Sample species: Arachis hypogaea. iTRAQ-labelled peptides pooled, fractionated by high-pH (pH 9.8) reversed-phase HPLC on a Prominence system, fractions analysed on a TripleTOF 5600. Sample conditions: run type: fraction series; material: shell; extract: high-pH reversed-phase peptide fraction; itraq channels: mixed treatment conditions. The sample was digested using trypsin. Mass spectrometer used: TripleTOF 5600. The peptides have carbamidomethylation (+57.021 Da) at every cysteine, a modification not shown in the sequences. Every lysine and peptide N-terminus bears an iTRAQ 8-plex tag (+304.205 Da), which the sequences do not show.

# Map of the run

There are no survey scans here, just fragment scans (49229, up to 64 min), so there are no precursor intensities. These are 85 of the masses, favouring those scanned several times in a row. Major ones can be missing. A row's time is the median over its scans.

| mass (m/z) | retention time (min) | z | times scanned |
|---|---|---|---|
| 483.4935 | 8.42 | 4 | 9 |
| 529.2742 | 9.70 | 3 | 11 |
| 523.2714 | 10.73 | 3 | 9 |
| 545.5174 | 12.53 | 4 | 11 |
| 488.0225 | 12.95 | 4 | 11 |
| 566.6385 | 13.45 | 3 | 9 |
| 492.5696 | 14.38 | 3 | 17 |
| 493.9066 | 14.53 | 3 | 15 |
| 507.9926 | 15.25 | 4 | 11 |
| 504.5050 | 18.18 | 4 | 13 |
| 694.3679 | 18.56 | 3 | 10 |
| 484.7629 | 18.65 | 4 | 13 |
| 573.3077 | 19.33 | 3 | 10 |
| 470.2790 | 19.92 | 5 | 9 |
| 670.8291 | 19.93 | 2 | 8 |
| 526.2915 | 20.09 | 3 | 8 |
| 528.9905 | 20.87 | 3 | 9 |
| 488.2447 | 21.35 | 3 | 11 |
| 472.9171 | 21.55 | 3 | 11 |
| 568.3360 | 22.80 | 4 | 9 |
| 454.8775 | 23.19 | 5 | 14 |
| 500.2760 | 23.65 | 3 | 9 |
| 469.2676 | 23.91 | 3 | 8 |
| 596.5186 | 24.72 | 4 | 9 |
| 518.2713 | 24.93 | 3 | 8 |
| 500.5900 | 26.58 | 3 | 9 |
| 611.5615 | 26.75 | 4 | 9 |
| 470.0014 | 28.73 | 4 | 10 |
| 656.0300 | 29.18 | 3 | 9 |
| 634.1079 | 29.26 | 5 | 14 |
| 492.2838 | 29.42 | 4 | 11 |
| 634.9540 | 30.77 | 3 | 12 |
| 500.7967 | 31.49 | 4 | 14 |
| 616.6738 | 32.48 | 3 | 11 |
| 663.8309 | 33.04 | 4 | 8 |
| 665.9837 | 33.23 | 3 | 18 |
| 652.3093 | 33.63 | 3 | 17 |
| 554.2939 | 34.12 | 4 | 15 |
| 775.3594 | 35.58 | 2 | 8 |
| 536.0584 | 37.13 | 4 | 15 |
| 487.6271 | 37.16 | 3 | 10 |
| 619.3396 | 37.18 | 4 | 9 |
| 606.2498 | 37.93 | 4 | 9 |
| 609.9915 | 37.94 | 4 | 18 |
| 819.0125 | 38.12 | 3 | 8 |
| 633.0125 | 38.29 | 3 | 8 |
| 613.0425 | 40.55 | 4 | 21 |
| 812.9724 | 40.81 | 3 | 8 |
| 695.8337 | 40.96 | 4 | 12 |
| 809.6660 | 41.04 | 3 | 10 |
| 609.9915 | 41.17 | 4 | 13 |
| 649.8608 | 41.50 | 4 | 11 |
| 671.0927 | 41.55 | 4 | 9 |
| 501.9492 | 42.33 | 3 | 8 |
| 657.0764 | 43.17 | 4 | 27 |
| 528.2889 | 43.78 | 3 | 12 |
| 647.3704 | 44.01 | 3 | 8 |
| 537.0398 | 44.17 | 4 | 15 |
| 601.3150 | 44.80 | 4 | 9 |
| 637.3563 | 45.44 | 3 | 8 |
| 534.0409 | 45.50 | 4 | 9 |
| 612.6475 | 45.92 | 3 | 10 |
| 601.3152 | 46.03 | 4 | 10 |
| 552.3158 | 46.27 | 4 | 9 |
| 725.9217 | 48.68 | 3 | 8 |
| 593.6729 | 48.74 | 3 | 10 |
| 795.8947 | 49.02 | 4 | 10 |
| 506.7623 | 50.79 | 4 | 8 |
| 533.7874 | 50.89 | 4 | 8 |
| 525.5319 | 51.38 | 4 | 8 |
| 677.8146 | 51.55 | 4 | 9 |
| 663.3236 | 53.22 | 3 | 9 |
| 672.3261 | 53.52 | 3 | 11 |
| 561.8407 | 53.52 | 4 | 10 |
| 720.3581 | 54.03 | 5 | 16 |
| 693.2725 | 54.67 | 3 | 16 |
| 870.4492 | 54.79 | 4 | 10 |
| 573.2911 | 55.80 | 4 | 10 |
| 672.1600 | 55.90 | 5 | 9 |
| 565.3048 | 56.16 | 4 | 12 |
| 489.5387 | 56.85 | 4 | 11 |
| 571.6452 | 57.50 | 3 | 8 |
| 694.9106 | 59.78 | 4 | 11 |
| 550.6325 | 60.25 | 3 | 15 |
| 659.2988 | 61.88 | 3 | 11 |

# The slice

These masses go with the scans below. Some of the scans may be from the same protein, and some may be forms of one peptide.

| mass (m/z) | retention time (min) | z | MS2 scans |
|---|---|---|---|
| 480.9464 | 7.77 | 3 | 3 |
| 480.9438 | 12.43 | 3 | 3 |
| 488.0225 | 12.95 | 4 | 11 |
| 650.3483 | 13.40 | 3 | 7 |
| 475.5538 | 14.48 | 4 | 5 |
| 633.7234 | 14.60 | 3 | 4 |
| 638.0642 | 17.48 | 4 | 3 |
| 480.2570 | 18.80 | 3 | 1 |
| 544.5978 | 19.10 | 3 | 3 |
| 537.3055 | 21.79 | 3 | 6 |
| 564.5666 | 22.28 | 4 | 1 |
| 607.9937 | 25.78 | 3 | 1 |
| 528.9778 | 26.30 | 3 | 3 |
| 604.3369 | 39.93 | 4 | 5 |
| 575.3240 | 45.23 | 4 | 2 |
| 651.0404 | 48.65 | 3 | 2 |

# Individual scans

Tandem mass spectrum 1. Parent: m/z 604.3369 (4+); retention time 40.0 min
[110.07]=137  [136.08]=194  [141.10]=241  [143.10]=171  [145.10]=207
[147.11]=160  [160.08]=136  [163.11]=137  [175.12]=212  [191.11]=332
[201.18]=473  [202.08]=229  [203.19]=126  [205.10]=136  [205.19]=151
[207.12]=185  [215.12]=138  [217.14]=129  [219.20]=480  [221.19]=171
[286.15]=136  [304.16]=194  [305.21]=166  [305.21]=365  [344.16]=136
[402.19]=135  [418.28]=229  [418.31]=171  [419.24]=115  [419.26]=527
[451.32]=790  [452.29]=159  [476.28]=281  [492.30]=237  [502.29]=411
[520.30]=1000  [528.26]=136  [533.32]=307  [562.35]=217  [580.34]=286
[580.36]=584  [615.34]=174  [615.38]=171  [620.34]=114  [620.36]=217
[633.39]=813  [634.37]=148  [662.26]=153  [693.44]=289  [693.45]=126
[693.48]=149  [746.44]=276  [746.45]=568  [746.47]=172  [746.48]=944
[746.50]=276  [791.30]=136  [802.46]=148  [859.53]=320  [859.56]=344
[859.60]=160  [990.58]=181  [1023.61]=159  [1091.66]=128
Peak labels: y1 at 451.32, y2 at 580.36, y3 at 693.44, y7 at 1023.61, b1 at 419.26, b2 at 520.30, b3 at 633.39, b4 at 746.47, b5 at 859.56, b6 at 990.58, b7 at 1091.66, y2-H2O at 562.35, b2-H2O at 502.29, b3-H2O at 615.38, a2 at 492.30, int. TSNV at 402.19, whole tag at 305.21
Peptide: NTLLIMTSNVGSSVIEK
Posterior probability: 99%
Protein: Clp R domain-containing protein (Ahy_A08g041178, A0A445C1V2)

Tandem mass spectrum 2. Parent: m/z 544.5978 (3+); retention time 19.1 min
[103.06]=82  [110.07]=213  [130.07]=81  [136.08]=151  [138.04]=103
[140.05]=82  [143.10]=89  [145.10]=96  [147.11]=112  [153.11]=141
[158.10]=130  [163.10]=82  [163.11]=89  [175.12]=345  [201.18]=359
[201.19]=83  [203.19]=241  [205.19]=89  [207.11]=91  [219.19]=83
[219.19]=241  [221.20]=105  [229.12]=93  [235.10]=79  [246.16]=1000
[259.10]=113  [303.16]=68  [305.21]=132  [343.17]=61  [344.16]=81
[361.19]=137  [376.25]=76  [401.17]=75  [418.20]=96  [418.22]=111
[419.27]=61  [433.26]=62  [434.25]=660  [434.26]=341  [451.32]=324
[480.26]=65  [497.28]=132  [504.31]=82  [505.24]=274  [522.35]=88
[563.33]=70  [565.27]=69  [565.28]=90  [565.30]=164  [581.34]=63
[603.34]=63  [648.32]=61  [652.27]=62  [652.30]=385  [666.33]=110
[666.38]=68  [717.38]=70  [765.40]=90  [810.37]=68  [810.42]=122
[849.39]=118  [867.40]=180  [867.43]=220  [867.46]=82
Peak labels: y1 at 175.12, y2 at 246.16, y3 at 361.19, y4 at 418.20, y5 at 505.24, y6 at 652.30, y7 at 765.40, b1 at 434.25, b2 at 565.30, b3 at 666.33, b5 at 810.42, b6 at 867.43, y1-NH3 at 158.10, y2-NH3 at 229.12, y3-H2O at 343.17, y3-NH3 at 344.16, y4-NH3 at 401.17, b3-H2O at 648.32, b6-H2O at 849.39, int. FS-CO at 207.11, int. FS at 235.10
Peptide: EMTGSGIFSGN(+0.98)AR
Posterior probability: 99%
Protein: DUF4057 domain-containing protein (Ahy_B10g101980, A0A444X0X1)

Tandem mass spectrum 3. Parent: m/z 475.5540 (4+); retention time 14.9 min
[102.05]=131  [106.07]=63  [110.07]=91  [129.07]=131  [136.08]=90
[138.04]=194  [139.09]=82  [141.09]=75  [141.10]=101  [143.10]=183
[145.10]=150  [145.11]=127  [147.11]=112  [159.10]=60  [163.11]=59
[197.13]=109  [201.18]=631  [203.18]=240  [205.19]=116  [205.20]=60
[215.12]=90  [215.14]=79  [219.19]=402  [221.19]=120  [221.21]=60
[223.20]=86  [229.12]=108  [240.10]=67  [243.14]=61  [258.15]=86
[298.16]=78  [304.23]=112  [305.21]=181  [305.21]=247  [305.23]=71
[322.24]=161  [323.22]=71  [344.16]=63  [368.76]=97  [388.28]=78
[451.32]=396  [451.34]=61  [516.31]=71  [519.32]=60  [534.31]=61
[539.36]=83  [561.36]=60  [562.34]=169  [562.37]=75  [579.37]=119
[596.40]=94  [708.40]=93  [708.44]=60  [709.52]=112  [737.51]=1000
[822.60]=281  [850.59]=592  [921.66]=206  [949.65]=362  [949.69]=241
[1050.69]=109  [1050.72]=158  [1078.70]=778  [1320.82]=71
Peak labels: y1 at 451.32, y2 at 579.37, y3 at 708.40, b1 at 737.51, b2 at 850.59, b3 at 949.65, b4 at 1078.70, b5(2+) at 596.40, b6 at 1320.82, y2-H2O at 561.36, y2-NH3 at 562.34, y6-H2O(2+) at 516.31, a1 at 709.52, a2 at 822.60, a3 at 921.66, a4 at 1050.69, int. EI-CO at 215.14, int. VE at 229.12, int. EI at 243.14, imm(E) at 102.05, whole tag at 305.21
Peptide: KLVEIEQK
Posterior probability: 99%
Protein: Lipoxygenase (Ahy_A09g045482, A0A445BMH6)

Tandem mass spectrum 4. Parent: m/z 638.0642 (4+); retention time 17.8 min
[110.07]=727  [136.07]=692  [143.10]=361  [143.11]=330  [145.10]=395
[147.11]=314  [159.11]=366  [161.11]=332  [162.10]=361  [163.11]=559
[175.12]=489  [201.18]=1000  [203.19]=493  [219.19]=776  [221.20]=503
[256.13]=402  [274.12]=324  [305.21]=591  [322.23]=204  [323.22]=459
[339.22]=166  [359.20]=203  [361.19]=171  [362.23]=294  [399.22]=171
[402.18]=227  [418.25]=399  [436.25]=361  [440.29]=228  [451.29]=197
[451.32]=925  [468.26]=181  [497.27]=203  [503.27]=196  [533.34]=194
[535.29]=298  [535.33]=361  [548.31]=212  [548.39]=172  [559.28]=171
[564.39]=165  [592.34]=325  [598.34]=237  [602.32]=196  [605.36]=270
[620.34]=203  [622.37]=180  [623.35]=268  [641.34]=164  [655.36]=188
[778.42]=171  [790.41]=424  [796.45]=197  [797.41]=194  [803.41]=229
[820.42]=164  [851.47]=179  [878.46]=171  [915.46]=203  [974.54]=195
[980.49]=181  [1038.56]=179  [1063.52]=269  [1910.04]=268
Peak labels: y1 at 451.32, y3 at 622.37, y5 at 796.45, y14(2+) at 778.42, b1 at 436.25, b2 at 535.33, b3 at 592.34, y3-NH3 at 605.36, y8-NH3 at 980.49, b5-H2O at 790.41, b8-H2O at 1063.52, whole tag at 305.21
Peptide: MVGESADSVTATVGSGSSGNK
Posterior probability: 90%
Protein: Clp R domain-containing protein (Ahy_A08g041178, A0A445C1V2)

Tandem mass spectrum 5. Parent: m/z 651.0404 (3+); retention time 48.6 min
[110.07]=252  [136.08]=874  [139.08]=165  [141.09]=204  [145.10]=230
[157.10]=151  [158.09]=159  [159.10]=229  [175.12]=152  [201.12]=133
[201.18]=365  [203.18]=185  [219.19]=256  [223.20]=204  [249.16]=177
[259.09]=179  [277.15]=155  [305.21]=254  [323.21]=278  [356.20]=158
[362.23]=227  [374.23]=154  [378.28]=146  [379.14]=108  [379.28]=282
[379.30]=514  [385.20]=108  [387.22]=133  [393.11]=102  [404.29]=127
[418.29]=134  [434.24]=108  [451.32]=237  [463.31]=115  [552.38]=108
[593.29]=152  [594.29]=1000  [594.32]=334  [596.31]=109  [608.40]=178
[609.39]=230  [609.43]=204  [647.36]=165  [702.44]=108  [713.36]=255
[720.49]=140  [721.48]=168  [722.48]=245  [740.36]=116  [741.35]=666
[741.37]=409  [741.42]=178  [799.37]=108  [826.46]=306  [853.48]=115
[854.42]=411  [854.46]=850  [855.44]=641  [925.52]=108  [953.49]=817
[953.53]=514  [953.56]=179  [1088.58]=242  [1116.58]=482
Peak labels: y3 at 609.39, y3(2+) at 305.21, y4 at 722.48, y5(2+) at 418.29, b3 at 594.29, b4 at 741.37, b5 at 854.46, b6 at 953.53, b7 at 1116.58, a5 at 826.46, imm(Y) at 136.08
Peptide: SSDFLVYILKSA
Posterior probability: 99%
Protein: Lipoxygenase (Ahy_A09g045482, A0A445BMH6)

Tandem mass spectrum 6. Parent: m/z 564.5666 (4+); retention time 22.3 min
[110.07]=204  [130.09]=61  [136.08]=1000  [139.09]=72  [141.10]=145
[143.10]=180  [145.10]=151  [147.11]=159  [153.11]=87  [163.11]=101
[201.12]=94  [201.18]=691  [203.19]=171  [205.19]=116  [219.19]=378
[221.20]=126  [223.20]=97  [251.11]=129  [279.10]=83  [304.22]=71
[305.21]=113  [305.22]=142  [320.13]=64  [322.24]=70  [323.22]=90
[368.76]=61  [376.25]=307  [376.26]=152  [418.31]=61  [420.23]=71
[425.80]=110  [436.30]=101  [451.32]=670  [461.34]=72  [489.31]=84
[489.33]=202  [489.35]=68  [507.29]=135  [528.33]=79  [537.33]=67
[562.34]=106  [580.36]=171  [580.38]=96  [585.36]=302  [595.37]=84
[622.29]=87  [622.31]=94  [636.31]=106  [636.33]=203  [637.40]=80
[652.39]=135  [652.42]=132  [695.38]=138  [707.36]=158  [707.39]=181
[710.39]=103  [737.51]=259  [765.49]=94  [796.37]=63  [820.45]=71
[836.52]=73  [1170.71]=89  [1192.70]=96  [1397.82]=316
Peak labels: y1 at 451.32, y2 at 580.36, y3 at 695.38, b1 at 737.51, b2(2+) at 425.80, b5(2+) at 585.36, b7 at 1397.82, y2-H2O at 562.34, int. GFD at 320.13, imm(Y) at 136.08, whole tag at 305.21
Peptide: KIGFDLDYDEK
Posterior probability: 99%
Protein: Clp R domain-containing protein (Ahy_A08g041178, A0A445C1V2)

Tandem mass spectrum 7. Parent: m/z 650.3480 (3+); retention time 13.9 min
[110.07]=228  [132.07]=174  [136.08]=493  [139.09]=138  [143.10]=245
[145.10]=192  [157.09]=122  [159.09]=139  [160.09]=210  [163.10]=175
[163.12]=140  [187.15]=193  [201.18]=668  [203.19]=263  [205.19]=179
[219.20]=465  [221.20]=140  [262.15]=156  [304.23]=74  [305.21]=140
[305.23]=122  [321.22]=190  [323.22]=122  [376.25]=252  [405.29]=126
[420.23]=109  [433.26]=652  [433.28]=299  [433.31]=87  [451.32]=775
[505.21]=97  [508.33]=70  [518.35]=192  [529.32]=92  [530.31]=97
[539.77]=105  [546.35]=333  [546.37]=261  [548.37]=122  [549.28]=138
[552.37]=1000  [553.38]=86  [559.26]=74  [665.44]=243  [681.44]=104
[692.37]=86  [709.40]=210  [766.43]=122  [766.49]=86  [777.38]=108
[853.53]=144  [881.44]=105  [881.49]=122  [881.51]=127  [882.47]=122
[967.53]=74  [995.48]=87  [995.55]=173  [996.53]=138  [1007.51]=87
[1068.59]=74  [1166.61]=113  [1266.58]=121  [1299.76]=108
Peak labels: y1 at 451.32, y2 at 552.37, y3 at 665.44, y4 at 766.49, y5 at 853.53, y7 at 1068.59, b1 at 433.28, b2 at 546.35, b3 at 709.40, b4 at 766.43, b5 at 881.49, b6 at 995.48, y1-H2O at 433.31, b2-NH3 at 529.32, b3-NH3 at 692.37, b8-NH3 at 1166.61, b9-H2O at 1266.58, a1 at 405.29, a2 at 518.35, a3 at 681.44, imm(Y) at 136.08, whole tag at 305.21
Peptide: QLYGDNTSTITK
Posterior probability: 99%
Protein: Lipoxygenase (Ahy_A09g045482, A0A445BMH6)

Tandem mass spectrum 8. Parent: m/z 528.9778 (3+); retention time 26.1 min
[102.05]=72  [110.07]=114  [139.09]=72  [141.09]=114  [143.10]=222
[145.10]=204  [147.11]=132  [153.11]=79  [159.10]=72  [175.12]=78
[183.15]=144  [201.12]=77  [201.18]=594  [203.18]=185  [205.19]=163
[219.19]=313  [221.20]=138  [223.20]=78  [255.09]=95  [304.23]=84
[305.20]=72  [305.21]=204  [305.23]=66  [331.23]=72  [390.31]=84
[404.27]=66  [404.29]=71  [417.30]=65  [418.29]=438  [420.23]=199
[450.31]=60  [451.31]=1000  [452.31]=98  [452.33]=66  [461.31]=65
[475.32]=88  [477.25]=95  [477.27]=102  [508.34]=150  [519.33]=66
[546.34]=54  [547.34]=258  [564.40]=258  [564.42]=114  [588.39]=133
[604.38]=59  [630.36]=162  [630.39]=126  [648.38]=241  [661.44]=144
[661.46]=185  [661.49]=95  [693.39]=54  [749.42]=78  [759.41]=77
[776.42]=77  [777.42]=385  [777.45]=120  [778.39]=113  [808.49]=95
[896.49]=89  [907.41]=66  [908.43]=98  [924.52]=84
Peak labels: y1 at 451.31, y2 at 564.40, y3 at 661.46, y3(2+) at 331.23, y4 at 808.49, b1 at 418.29, b2 at 547.34, b3 at 648.38, b4 at 777.42, b5 at 924.52, b3-H2O at 630.39, b4-H2O at 759.41, a1 at 390.31, a2 at 519.33, a5 at 896.49, imm(E) at 102.05, whole tag at 305.21
Peptide: IETEFPIK
Posterior probability: 99%
Protein: Bet v I/Major latex protein domain-containing protein (Ahy_A09g045792, A0A445BN93)

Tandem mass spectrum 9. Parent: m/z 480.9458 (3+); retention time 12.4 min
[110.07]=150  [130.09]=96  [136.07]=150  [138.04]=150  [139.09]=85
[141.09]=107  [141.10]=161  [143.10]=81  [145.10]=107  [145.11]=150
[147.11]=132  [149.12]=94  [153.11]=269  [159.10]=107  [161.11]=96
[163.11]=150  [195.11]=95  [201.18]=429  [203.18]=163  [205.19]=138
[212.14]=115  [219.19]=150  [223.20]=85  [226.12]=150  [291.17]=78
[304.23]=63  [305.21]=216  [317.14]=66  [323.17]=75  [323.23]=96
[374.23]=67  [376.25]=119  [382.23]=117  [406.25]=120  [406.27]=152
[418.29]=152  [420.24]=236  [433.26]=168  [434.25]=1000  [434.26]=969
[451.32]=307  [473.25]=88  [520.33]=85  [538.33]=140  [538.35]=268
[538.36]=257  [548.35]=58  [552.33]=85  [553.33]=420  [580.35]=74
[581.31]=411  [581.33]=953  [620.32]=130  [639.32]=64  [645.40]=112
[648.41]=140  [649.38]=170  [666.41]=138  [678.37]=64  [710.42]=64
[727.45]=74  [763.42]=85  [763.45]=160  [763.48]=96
Peak labels: y1 at 451.32, y2 at 538.35, y3 at 666.41, y4 at 763.45, y4(2+) at 382.23, b1 at 434.26, b2 at 581.33, b3 at 678.37, y2-H2O at 520.33, y3-H2O at 648.41, y3-NH3 at 649.38, a1 at 406.27, a2 at 553.33, int. PPQ at 323.17, whole tag at 305.21
Peptide: EFPPQSK
Posterior probability: 99%
Protein: Lipoxygenase (Ahy_A09g045482, A0A445BMH6)

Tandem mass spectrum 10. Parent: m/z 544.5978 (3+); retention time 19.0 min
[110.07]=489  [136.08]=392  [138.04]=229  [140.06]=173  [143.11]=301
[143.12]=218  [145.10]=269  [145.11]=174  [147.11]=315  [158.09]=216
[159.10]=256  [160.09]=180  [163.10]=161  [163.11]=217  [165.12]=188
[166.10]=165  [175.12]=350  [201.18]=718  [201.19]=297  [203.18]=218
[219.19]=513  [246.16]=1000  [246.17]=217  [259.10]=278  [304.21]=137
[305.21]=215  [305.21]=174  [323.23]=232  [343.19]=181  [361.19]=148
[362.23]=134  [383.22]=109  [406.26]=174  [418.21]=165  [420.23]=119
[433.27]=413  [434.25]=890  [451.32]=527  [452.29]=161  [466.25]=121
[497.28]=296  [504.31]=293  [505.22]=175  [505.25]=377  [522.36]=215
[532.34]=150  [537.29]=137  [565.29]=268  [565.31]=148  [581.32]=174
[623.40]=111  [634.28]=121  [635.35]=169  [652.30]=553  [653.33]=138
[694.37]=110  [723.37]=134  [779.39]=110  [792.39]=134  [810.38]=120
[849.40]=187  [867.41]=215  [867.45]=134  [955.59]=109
Same precursor as scan 2 and at about the same time. Shared peaks include scan 2's b1, b6, y1, y2, y3, y5 and y6.
Peak labels: y1 at 175.12, y2 at 246.16, y3 at 361.19, y4 at 418.21, y5 at 505.25, y6 at 652.30, b1 at 434.25, b2 at 565.29, b4 at 723.37, b5 at 810.38, b6 at 867.41, y1-NH3 at 158.09, y6-H2O at 634.28, b5-H2O at 792.39, b6-H2O at 849.40, a1 at 406.26, a2 at 537.29, whole tag at 305.21
Peptide: EMTGSGIFSGN(+0.98)AR
Posterior probability: 99%
Protein: DUF4057 domain-containing protein (Ahy_B10g101980, A0A444X0X1)

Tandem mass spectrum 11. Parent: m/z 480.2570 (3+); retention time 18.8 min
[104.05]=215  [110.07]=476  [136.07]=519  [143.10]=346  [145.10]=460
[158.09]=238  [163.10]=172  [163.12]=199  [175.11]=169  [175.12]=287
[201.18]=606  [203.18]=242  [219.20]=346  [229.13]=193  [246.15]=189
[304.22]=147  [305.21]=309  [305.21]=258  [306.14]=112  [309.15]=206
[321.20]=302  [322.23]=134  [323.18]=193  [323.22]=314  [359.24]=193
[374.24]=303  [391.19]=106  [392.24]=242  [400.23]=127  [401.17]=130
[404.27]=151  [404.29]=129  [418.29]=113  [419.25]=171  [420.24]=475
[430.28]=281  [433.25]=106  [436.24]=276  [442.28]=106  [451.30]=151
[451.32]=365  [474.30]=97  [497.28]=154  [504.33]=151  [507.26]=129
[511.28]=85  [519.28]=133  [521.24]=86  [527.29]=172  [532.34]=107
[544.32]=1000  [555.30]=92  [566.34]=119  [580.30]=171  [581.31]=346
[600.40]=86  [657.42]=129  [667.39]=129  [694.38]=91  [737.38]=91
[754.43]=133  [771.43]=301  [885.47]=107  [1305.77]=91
Peak labels: y1 at 175.12, y2 at 246.15, y3 at 359.24, y4 at 430.28, y5 at 544.32, y6 at 657.42, y7 at 771.43, b1 at 420.24, y1-NH3 at 158.09, y2-NH3 at 229.13, y5-NH3 at 527.29, y7-NH3 at 754.43, a1 at 392.24, imm(M) at 104.05, whole tag at 305.21
Peptide: DTM(+15.99)NINALAR
Posterior probability: 99%
Protein: Lipoxygenase (Ahy_A09g045482, A0A445BMH6)

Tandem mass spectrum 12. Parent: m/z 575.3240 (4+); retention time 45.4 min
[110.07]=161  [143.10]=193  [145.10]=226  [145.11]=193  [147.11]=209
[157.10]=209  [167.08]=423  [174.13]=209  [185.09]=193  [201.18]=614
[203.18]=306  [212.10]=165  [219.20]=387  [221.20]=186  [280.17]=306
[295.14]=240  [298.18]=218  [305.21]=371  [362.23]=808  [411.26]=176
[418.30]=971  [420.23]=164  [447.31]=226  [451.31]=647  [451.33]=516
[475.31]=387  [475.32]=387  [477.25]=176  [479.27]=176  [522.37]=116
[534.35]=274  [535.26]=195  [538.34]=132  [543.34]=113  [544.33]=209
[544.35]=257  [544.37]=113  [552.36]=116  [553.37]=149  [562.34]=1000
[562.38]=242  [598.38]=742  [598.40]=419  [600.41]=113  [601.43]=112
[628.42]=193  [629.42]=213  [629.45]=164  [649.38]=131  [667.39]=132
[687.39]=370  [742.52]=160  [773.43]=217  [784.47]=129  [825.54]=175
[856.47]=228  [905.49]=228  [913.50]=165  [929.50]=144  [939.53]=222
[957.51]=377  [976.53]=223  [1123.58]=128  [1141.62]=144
Peak labels: y1 at 451.33, y2 at 598.38, y4 at 784.47, y5 at 913.50, b1 at 362.23, b2 at 475.32, b3 at 562.34, b5 at 773.43, b3-H2O at 544.35, b6-H2O at 856.47, b7-H2O at 957.51, b9-H2O at 1141.62, a2 at 447.31, a3 at 534.35, whole tag at 305.21
Peptide: GLSPNTTPSLLESVFK
Posterior probability: 99%
Protein: G3BP-like protein (Ahy_B09g095673, A0A444XFL7)

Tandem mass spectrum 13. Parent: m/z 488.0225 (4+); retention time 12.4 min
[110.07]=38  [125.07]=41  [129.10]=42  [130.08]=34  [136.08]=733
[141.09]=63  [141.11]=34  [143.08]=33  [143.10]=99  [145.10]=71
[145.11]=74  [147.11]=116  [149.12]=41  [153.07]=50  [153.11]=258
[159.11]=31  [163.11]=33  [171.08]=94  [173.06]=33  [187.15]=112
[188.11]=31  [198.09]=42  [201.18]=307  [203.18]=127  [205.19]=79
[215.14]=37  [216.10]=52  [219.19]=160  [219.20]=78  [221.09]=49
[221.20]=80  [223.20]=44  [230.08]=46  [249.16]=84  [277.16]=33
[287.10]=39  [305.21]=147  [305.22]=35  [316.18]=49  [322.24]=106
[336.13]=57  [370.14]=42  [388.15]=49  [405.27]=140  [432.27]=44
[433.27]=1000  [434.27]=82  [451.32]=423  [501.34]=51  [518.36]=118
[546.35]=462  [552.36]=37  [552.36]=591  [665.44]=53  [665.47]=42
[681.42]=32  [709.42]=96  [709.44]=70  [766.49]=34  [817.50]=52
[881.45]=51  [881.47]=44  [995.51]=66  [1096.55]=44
The same neutral mass as scan 7, in a different charge state. Shared peaks include scan 7's b1, b2, b3, y1, y2, y3 and y4.
Peak labels: y1 at 451.32, y2 at 552.36, y3 at 665.44, y4 at 766.49, b1 at 433.27, b2 at 546.35, b3 at 709.42, b6 at 995.51, b7 at 1096.55, a1 at 405.27, a2 at 518.36, a3 at 681.42, int. GD at 173.06, int. TI-CO at 187.15, int. NT-CO at 188.11, int. NT-H2O at 198.09, int. TI at 215.14, int. NT at 216.10, int. YG at 221.09, int. DN at 230.08, int. LY-CO at 249.16, int. LY at 277.16, int. GDN at 287.10, int. GDNT at 388.15, imm(Y) at 136.08, whole tag at 305.21, b1 13C at 434.27
Peptide: QLYGDNTSTITK
Posterior probability: 99%
Protein: Lipoxygenase (Ahy_A09g045482, A0A445BMH6)

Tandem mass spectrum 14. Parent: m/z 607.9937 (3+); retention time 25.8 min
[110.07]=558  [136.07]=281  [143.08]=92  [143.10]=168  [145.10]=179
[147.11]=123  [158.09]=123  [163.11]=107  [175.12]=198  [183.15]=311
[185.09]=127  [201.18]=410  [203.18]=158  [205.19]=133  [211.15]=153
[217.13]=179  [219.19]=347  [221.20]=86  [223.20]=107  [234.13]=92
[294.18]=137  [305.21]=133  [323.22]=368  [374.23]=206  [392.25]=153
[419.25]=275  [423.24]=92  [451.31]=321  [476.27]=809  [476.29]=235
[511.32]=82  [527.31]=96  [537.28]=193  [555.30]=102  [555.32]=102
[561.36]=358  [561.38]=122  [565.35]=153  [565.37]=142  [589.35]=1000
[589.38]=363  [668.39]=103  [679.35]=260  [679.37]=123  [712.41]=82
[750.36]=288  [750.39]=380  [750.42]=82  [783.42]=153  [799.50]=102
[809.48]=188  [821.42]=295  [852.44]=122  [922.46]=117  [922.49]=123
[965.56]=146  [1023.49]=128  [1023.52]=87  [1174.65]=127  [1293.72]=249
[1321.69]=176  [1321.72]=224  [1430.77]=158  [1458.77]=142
Peak labels: y1 at 175.12, y3 at 423.24, y4 at 537.28, y6 at 679.35, y7 at 750.39, y8 at 821.42, y9 at 922.46, y10 at 1023.52, b1 at 419.25, b2 at 476.27, b3 at 589.35, b5 at 799.50, y1-NH3 at 158.09, b4-H2O at 668.39, a3 at 561.36, int. PLTTAA at 555.32, whole tag at 305.21
Peptide: NGIPLTTAAAANFTR
Posterior probability: 99%
Protein: Proteasome subunit beta (Ahy_B03g065046, A0A445A0P3)

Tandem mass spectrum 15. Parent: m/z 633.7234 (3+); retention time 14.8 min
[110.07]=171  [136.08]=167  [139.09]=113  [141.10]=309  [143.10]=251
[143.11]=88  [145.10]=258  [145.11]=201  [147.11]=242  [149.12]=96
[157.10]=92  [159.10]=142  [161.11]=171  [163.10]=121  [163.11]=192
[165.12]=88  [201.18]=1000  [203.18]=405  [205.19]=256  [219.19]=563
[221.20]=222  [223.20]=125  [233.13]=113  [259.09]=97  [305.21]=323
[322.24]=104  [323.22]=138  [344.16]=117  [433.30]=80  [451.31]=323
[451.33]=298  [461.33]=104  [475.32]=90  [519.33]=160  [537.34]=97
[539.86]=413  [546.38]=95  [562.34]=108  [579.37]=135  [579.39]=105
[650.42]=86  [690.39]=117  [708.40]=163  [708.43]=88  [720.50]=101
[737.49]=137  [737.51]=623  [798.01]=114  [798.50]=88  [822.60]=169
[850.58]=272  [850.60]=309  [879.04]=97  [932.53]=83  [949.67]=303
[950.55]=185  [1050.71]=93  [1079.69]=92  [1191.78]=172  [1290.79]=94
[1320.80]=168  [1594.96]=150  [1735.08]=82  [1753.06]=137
The same neutral mass as scan 3, at another charge and at about the same time. Shared peaks include scan 3's b1, b2, b3, b6, y1 and y2.
Peak labels: y1 at 451.31, y2 at 579.37, y3 at 708.43, y5 at 950.55, b1 at 737.51, b2 at 850.60, b3 at 949.67, b4(2+) at 539.86, b5 at 1191.78, b6 at 1320.80, y2-NH3 at 562.34, y3-H2O at 690.39, y5-H2O at 932.53, a2 at 822.60, whole tag at 305.21
Peptide: KLVEIEQK
Posterior probability: 99%
Protein: Lipoxygenase (Ahy_A09g045482, A0A445BMH6)

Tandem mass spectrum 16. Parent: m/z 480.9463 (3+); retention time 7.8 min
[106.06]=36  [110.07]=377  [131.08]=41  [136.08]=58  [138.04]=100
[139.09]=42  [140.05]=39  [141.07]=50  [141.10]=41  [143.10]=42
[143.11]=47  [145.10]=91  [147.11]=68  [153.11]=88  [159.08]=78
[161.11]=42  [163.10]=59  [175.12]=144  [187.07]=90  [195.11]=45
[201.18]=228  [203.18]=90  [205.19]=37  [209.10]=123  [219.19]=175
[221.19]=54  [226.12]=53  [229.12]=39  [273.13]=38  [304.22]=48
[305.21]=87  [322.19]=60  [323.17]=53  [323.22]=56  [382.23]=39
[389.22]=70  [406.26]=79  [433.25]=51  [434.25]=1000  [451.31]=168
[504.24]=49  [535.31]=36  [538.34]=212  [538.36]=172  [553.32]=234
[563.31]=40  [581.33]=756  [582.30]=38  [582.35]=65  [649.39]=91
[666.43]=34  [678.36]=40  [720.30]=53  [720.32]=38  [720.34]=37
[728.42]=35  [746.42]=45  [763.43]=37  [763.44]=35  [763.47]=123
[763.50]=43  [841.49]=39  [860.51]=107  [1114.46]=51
The same precursor as scan 9, but 5 min earlier. Shared peaks include scan 9's b1, b2, b3, y1, y3, y4 and y4(2+).
Peak labels: y1 at 451.31, y2 at 538.36, y3 at 666.43, y4 at 763.47, y4(2+) at 382.23, y5 at 860.51, b1 at 434.25, b2 at 581.33, b3 at 678.36, y3-NH3 at 649.39, y4-NH3 at 746.42, b2-H2O at 563.31, a1 at 406.26, a2 at 553.32, int. PP at 195.11, int. PQ at 226.12, int. PPQ at 323.17, whole tag at 305.21
Peptide: EFPPQSK
Posterior probability: 99%
Protein: Lipoxygenase (Ahy_A09g045482, A0A445BMH6)

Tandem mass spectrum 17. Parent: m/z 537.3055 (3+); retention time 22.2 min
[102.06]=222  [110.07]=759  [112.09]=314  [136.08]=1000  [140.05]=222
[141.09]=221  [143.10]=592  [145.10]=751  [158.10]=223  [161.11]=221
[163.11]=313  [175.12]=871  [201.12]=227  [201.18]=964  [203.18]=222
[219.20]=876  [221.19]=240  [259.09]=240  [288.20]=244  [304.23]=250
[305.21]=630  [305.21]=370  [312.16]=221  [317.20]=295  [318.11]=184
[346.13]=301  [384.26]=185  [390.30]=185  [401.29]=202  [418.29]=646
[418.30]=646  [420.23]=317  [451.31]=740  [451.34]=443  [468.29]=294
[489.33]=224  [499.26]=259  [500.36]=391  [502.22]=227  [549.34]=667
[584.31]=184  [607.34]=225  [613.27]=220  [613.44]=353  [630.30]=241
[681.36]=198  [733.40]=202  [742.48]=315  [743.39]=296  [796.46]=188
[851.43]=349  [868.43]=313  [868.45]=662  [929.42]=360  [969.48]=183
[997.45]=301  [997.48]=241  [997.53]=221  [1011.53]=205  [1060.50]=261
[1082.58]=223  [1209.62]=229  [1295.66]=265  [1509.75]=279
Peak labels: y1 at 175.12, y2 at 288.20, y3 at 401.29, y4 at 500.36, y5 at 613.44, y6 at 742.48, b1 at 468.29, b4 at 868.45, b5 at 997.48, b5(2+) at 499.26, b7 at 1209.62, y1-NH3 at 158.10, y3-NH3 at 384.26, b2-NH3 at 607.34, b4-NH3 at 851.43, imm(E) at 102.06, imm(R-NH3) at 112.09, imm(Y) at 136.08, whole tag at 305.21
Peptide: YREDELVILR
Posterior probability: 99%
Protein: a variant or close relative of Lipoxygenase (Ahy_A09g045482, A0A445BMH6)

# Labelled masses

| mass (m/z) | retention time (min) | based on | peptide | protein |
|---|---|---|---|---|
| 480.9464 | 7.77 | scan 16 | EFPPQSK | Lipoxygenase (A0A445BMH6) |
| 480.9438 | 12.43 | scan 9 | EFPPQSK | Lipoxygenase (A0A445BMH6) |
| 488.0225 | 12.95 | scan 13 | QLYGDNTSTITK | Lipoxygenase (A0A445BMH6) |
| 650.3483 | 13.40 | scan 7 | QLYGDNTSTITK | Lipoxygenase (A0A445BMH6) |
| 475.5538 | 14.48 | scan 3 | KLVEIEQK | Lipoxygenase (A0A445BMH6) |
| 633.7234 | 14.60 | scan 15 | KLVEIEQK | Lipoxygenase (A0A445BMH6) |
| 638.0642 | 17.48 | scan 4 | MVGESADSVTATVGSGSSGNK | Clp R domain-containing protein (A0A445C1V2) |
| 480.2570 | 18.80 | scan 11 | DTM(+15.99)NINALAR | Lipoxygenase (A0A445BMH6) |
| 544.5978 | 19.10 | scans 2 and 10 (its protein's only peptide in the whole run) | EMTGSGIFSGN(+0.98)AR | DUF4057 domain-containing protein (A0A444X0X1) (rests on one peptide) |
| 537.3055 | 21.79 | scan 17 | YREDELVILR | a variant or close relative of Lipoxygenase (A0A445BMH6) |
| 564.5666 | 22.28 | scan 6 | KIGFDLDYDEK | Clp R domain-containing protein (A0A445C1V2) |
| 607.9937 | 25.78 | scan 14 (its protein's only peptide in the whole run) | NGIPLTTAAAANFTR | Proteasome subunit beta (A0A445A0P3) (rests on one peptide) |
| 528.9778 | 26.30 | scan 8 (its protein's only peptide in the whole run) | IETEFPIK | Bet v I/Major latex protein domain-containing protein (A0A445BN93) (rests on one peptide) |
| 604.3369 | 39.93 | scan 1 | NTLLIMTSNVGSSVIEK | Clp R domain-containing protein (A0A445C1V2) |
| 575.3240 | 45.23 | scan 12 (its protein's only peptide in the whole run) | GLSPNTTPSLLESVFK | G3BP-like protein (A0A444XFL7) (rests on one peptide) |
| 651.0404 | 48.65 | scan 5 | SSDFLVYILKSA | Lipoxygenase (A0A445BMH6) |

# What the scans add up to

- Scans 1, 4 and 6: 3 peptides of Clp R domain-containing protein (Ahy_A08g041178, A0A445C1V2). These scans cover residues 266-286, 784-800 and 804-814 of its 958 residues.
- Scans 3, 5, 7, 9, 11, 13, 15, 16 and 17: 6 peptides of Lipoxygenase (Ahy_A09g045482, A0A445BMH6) or of its close relatives.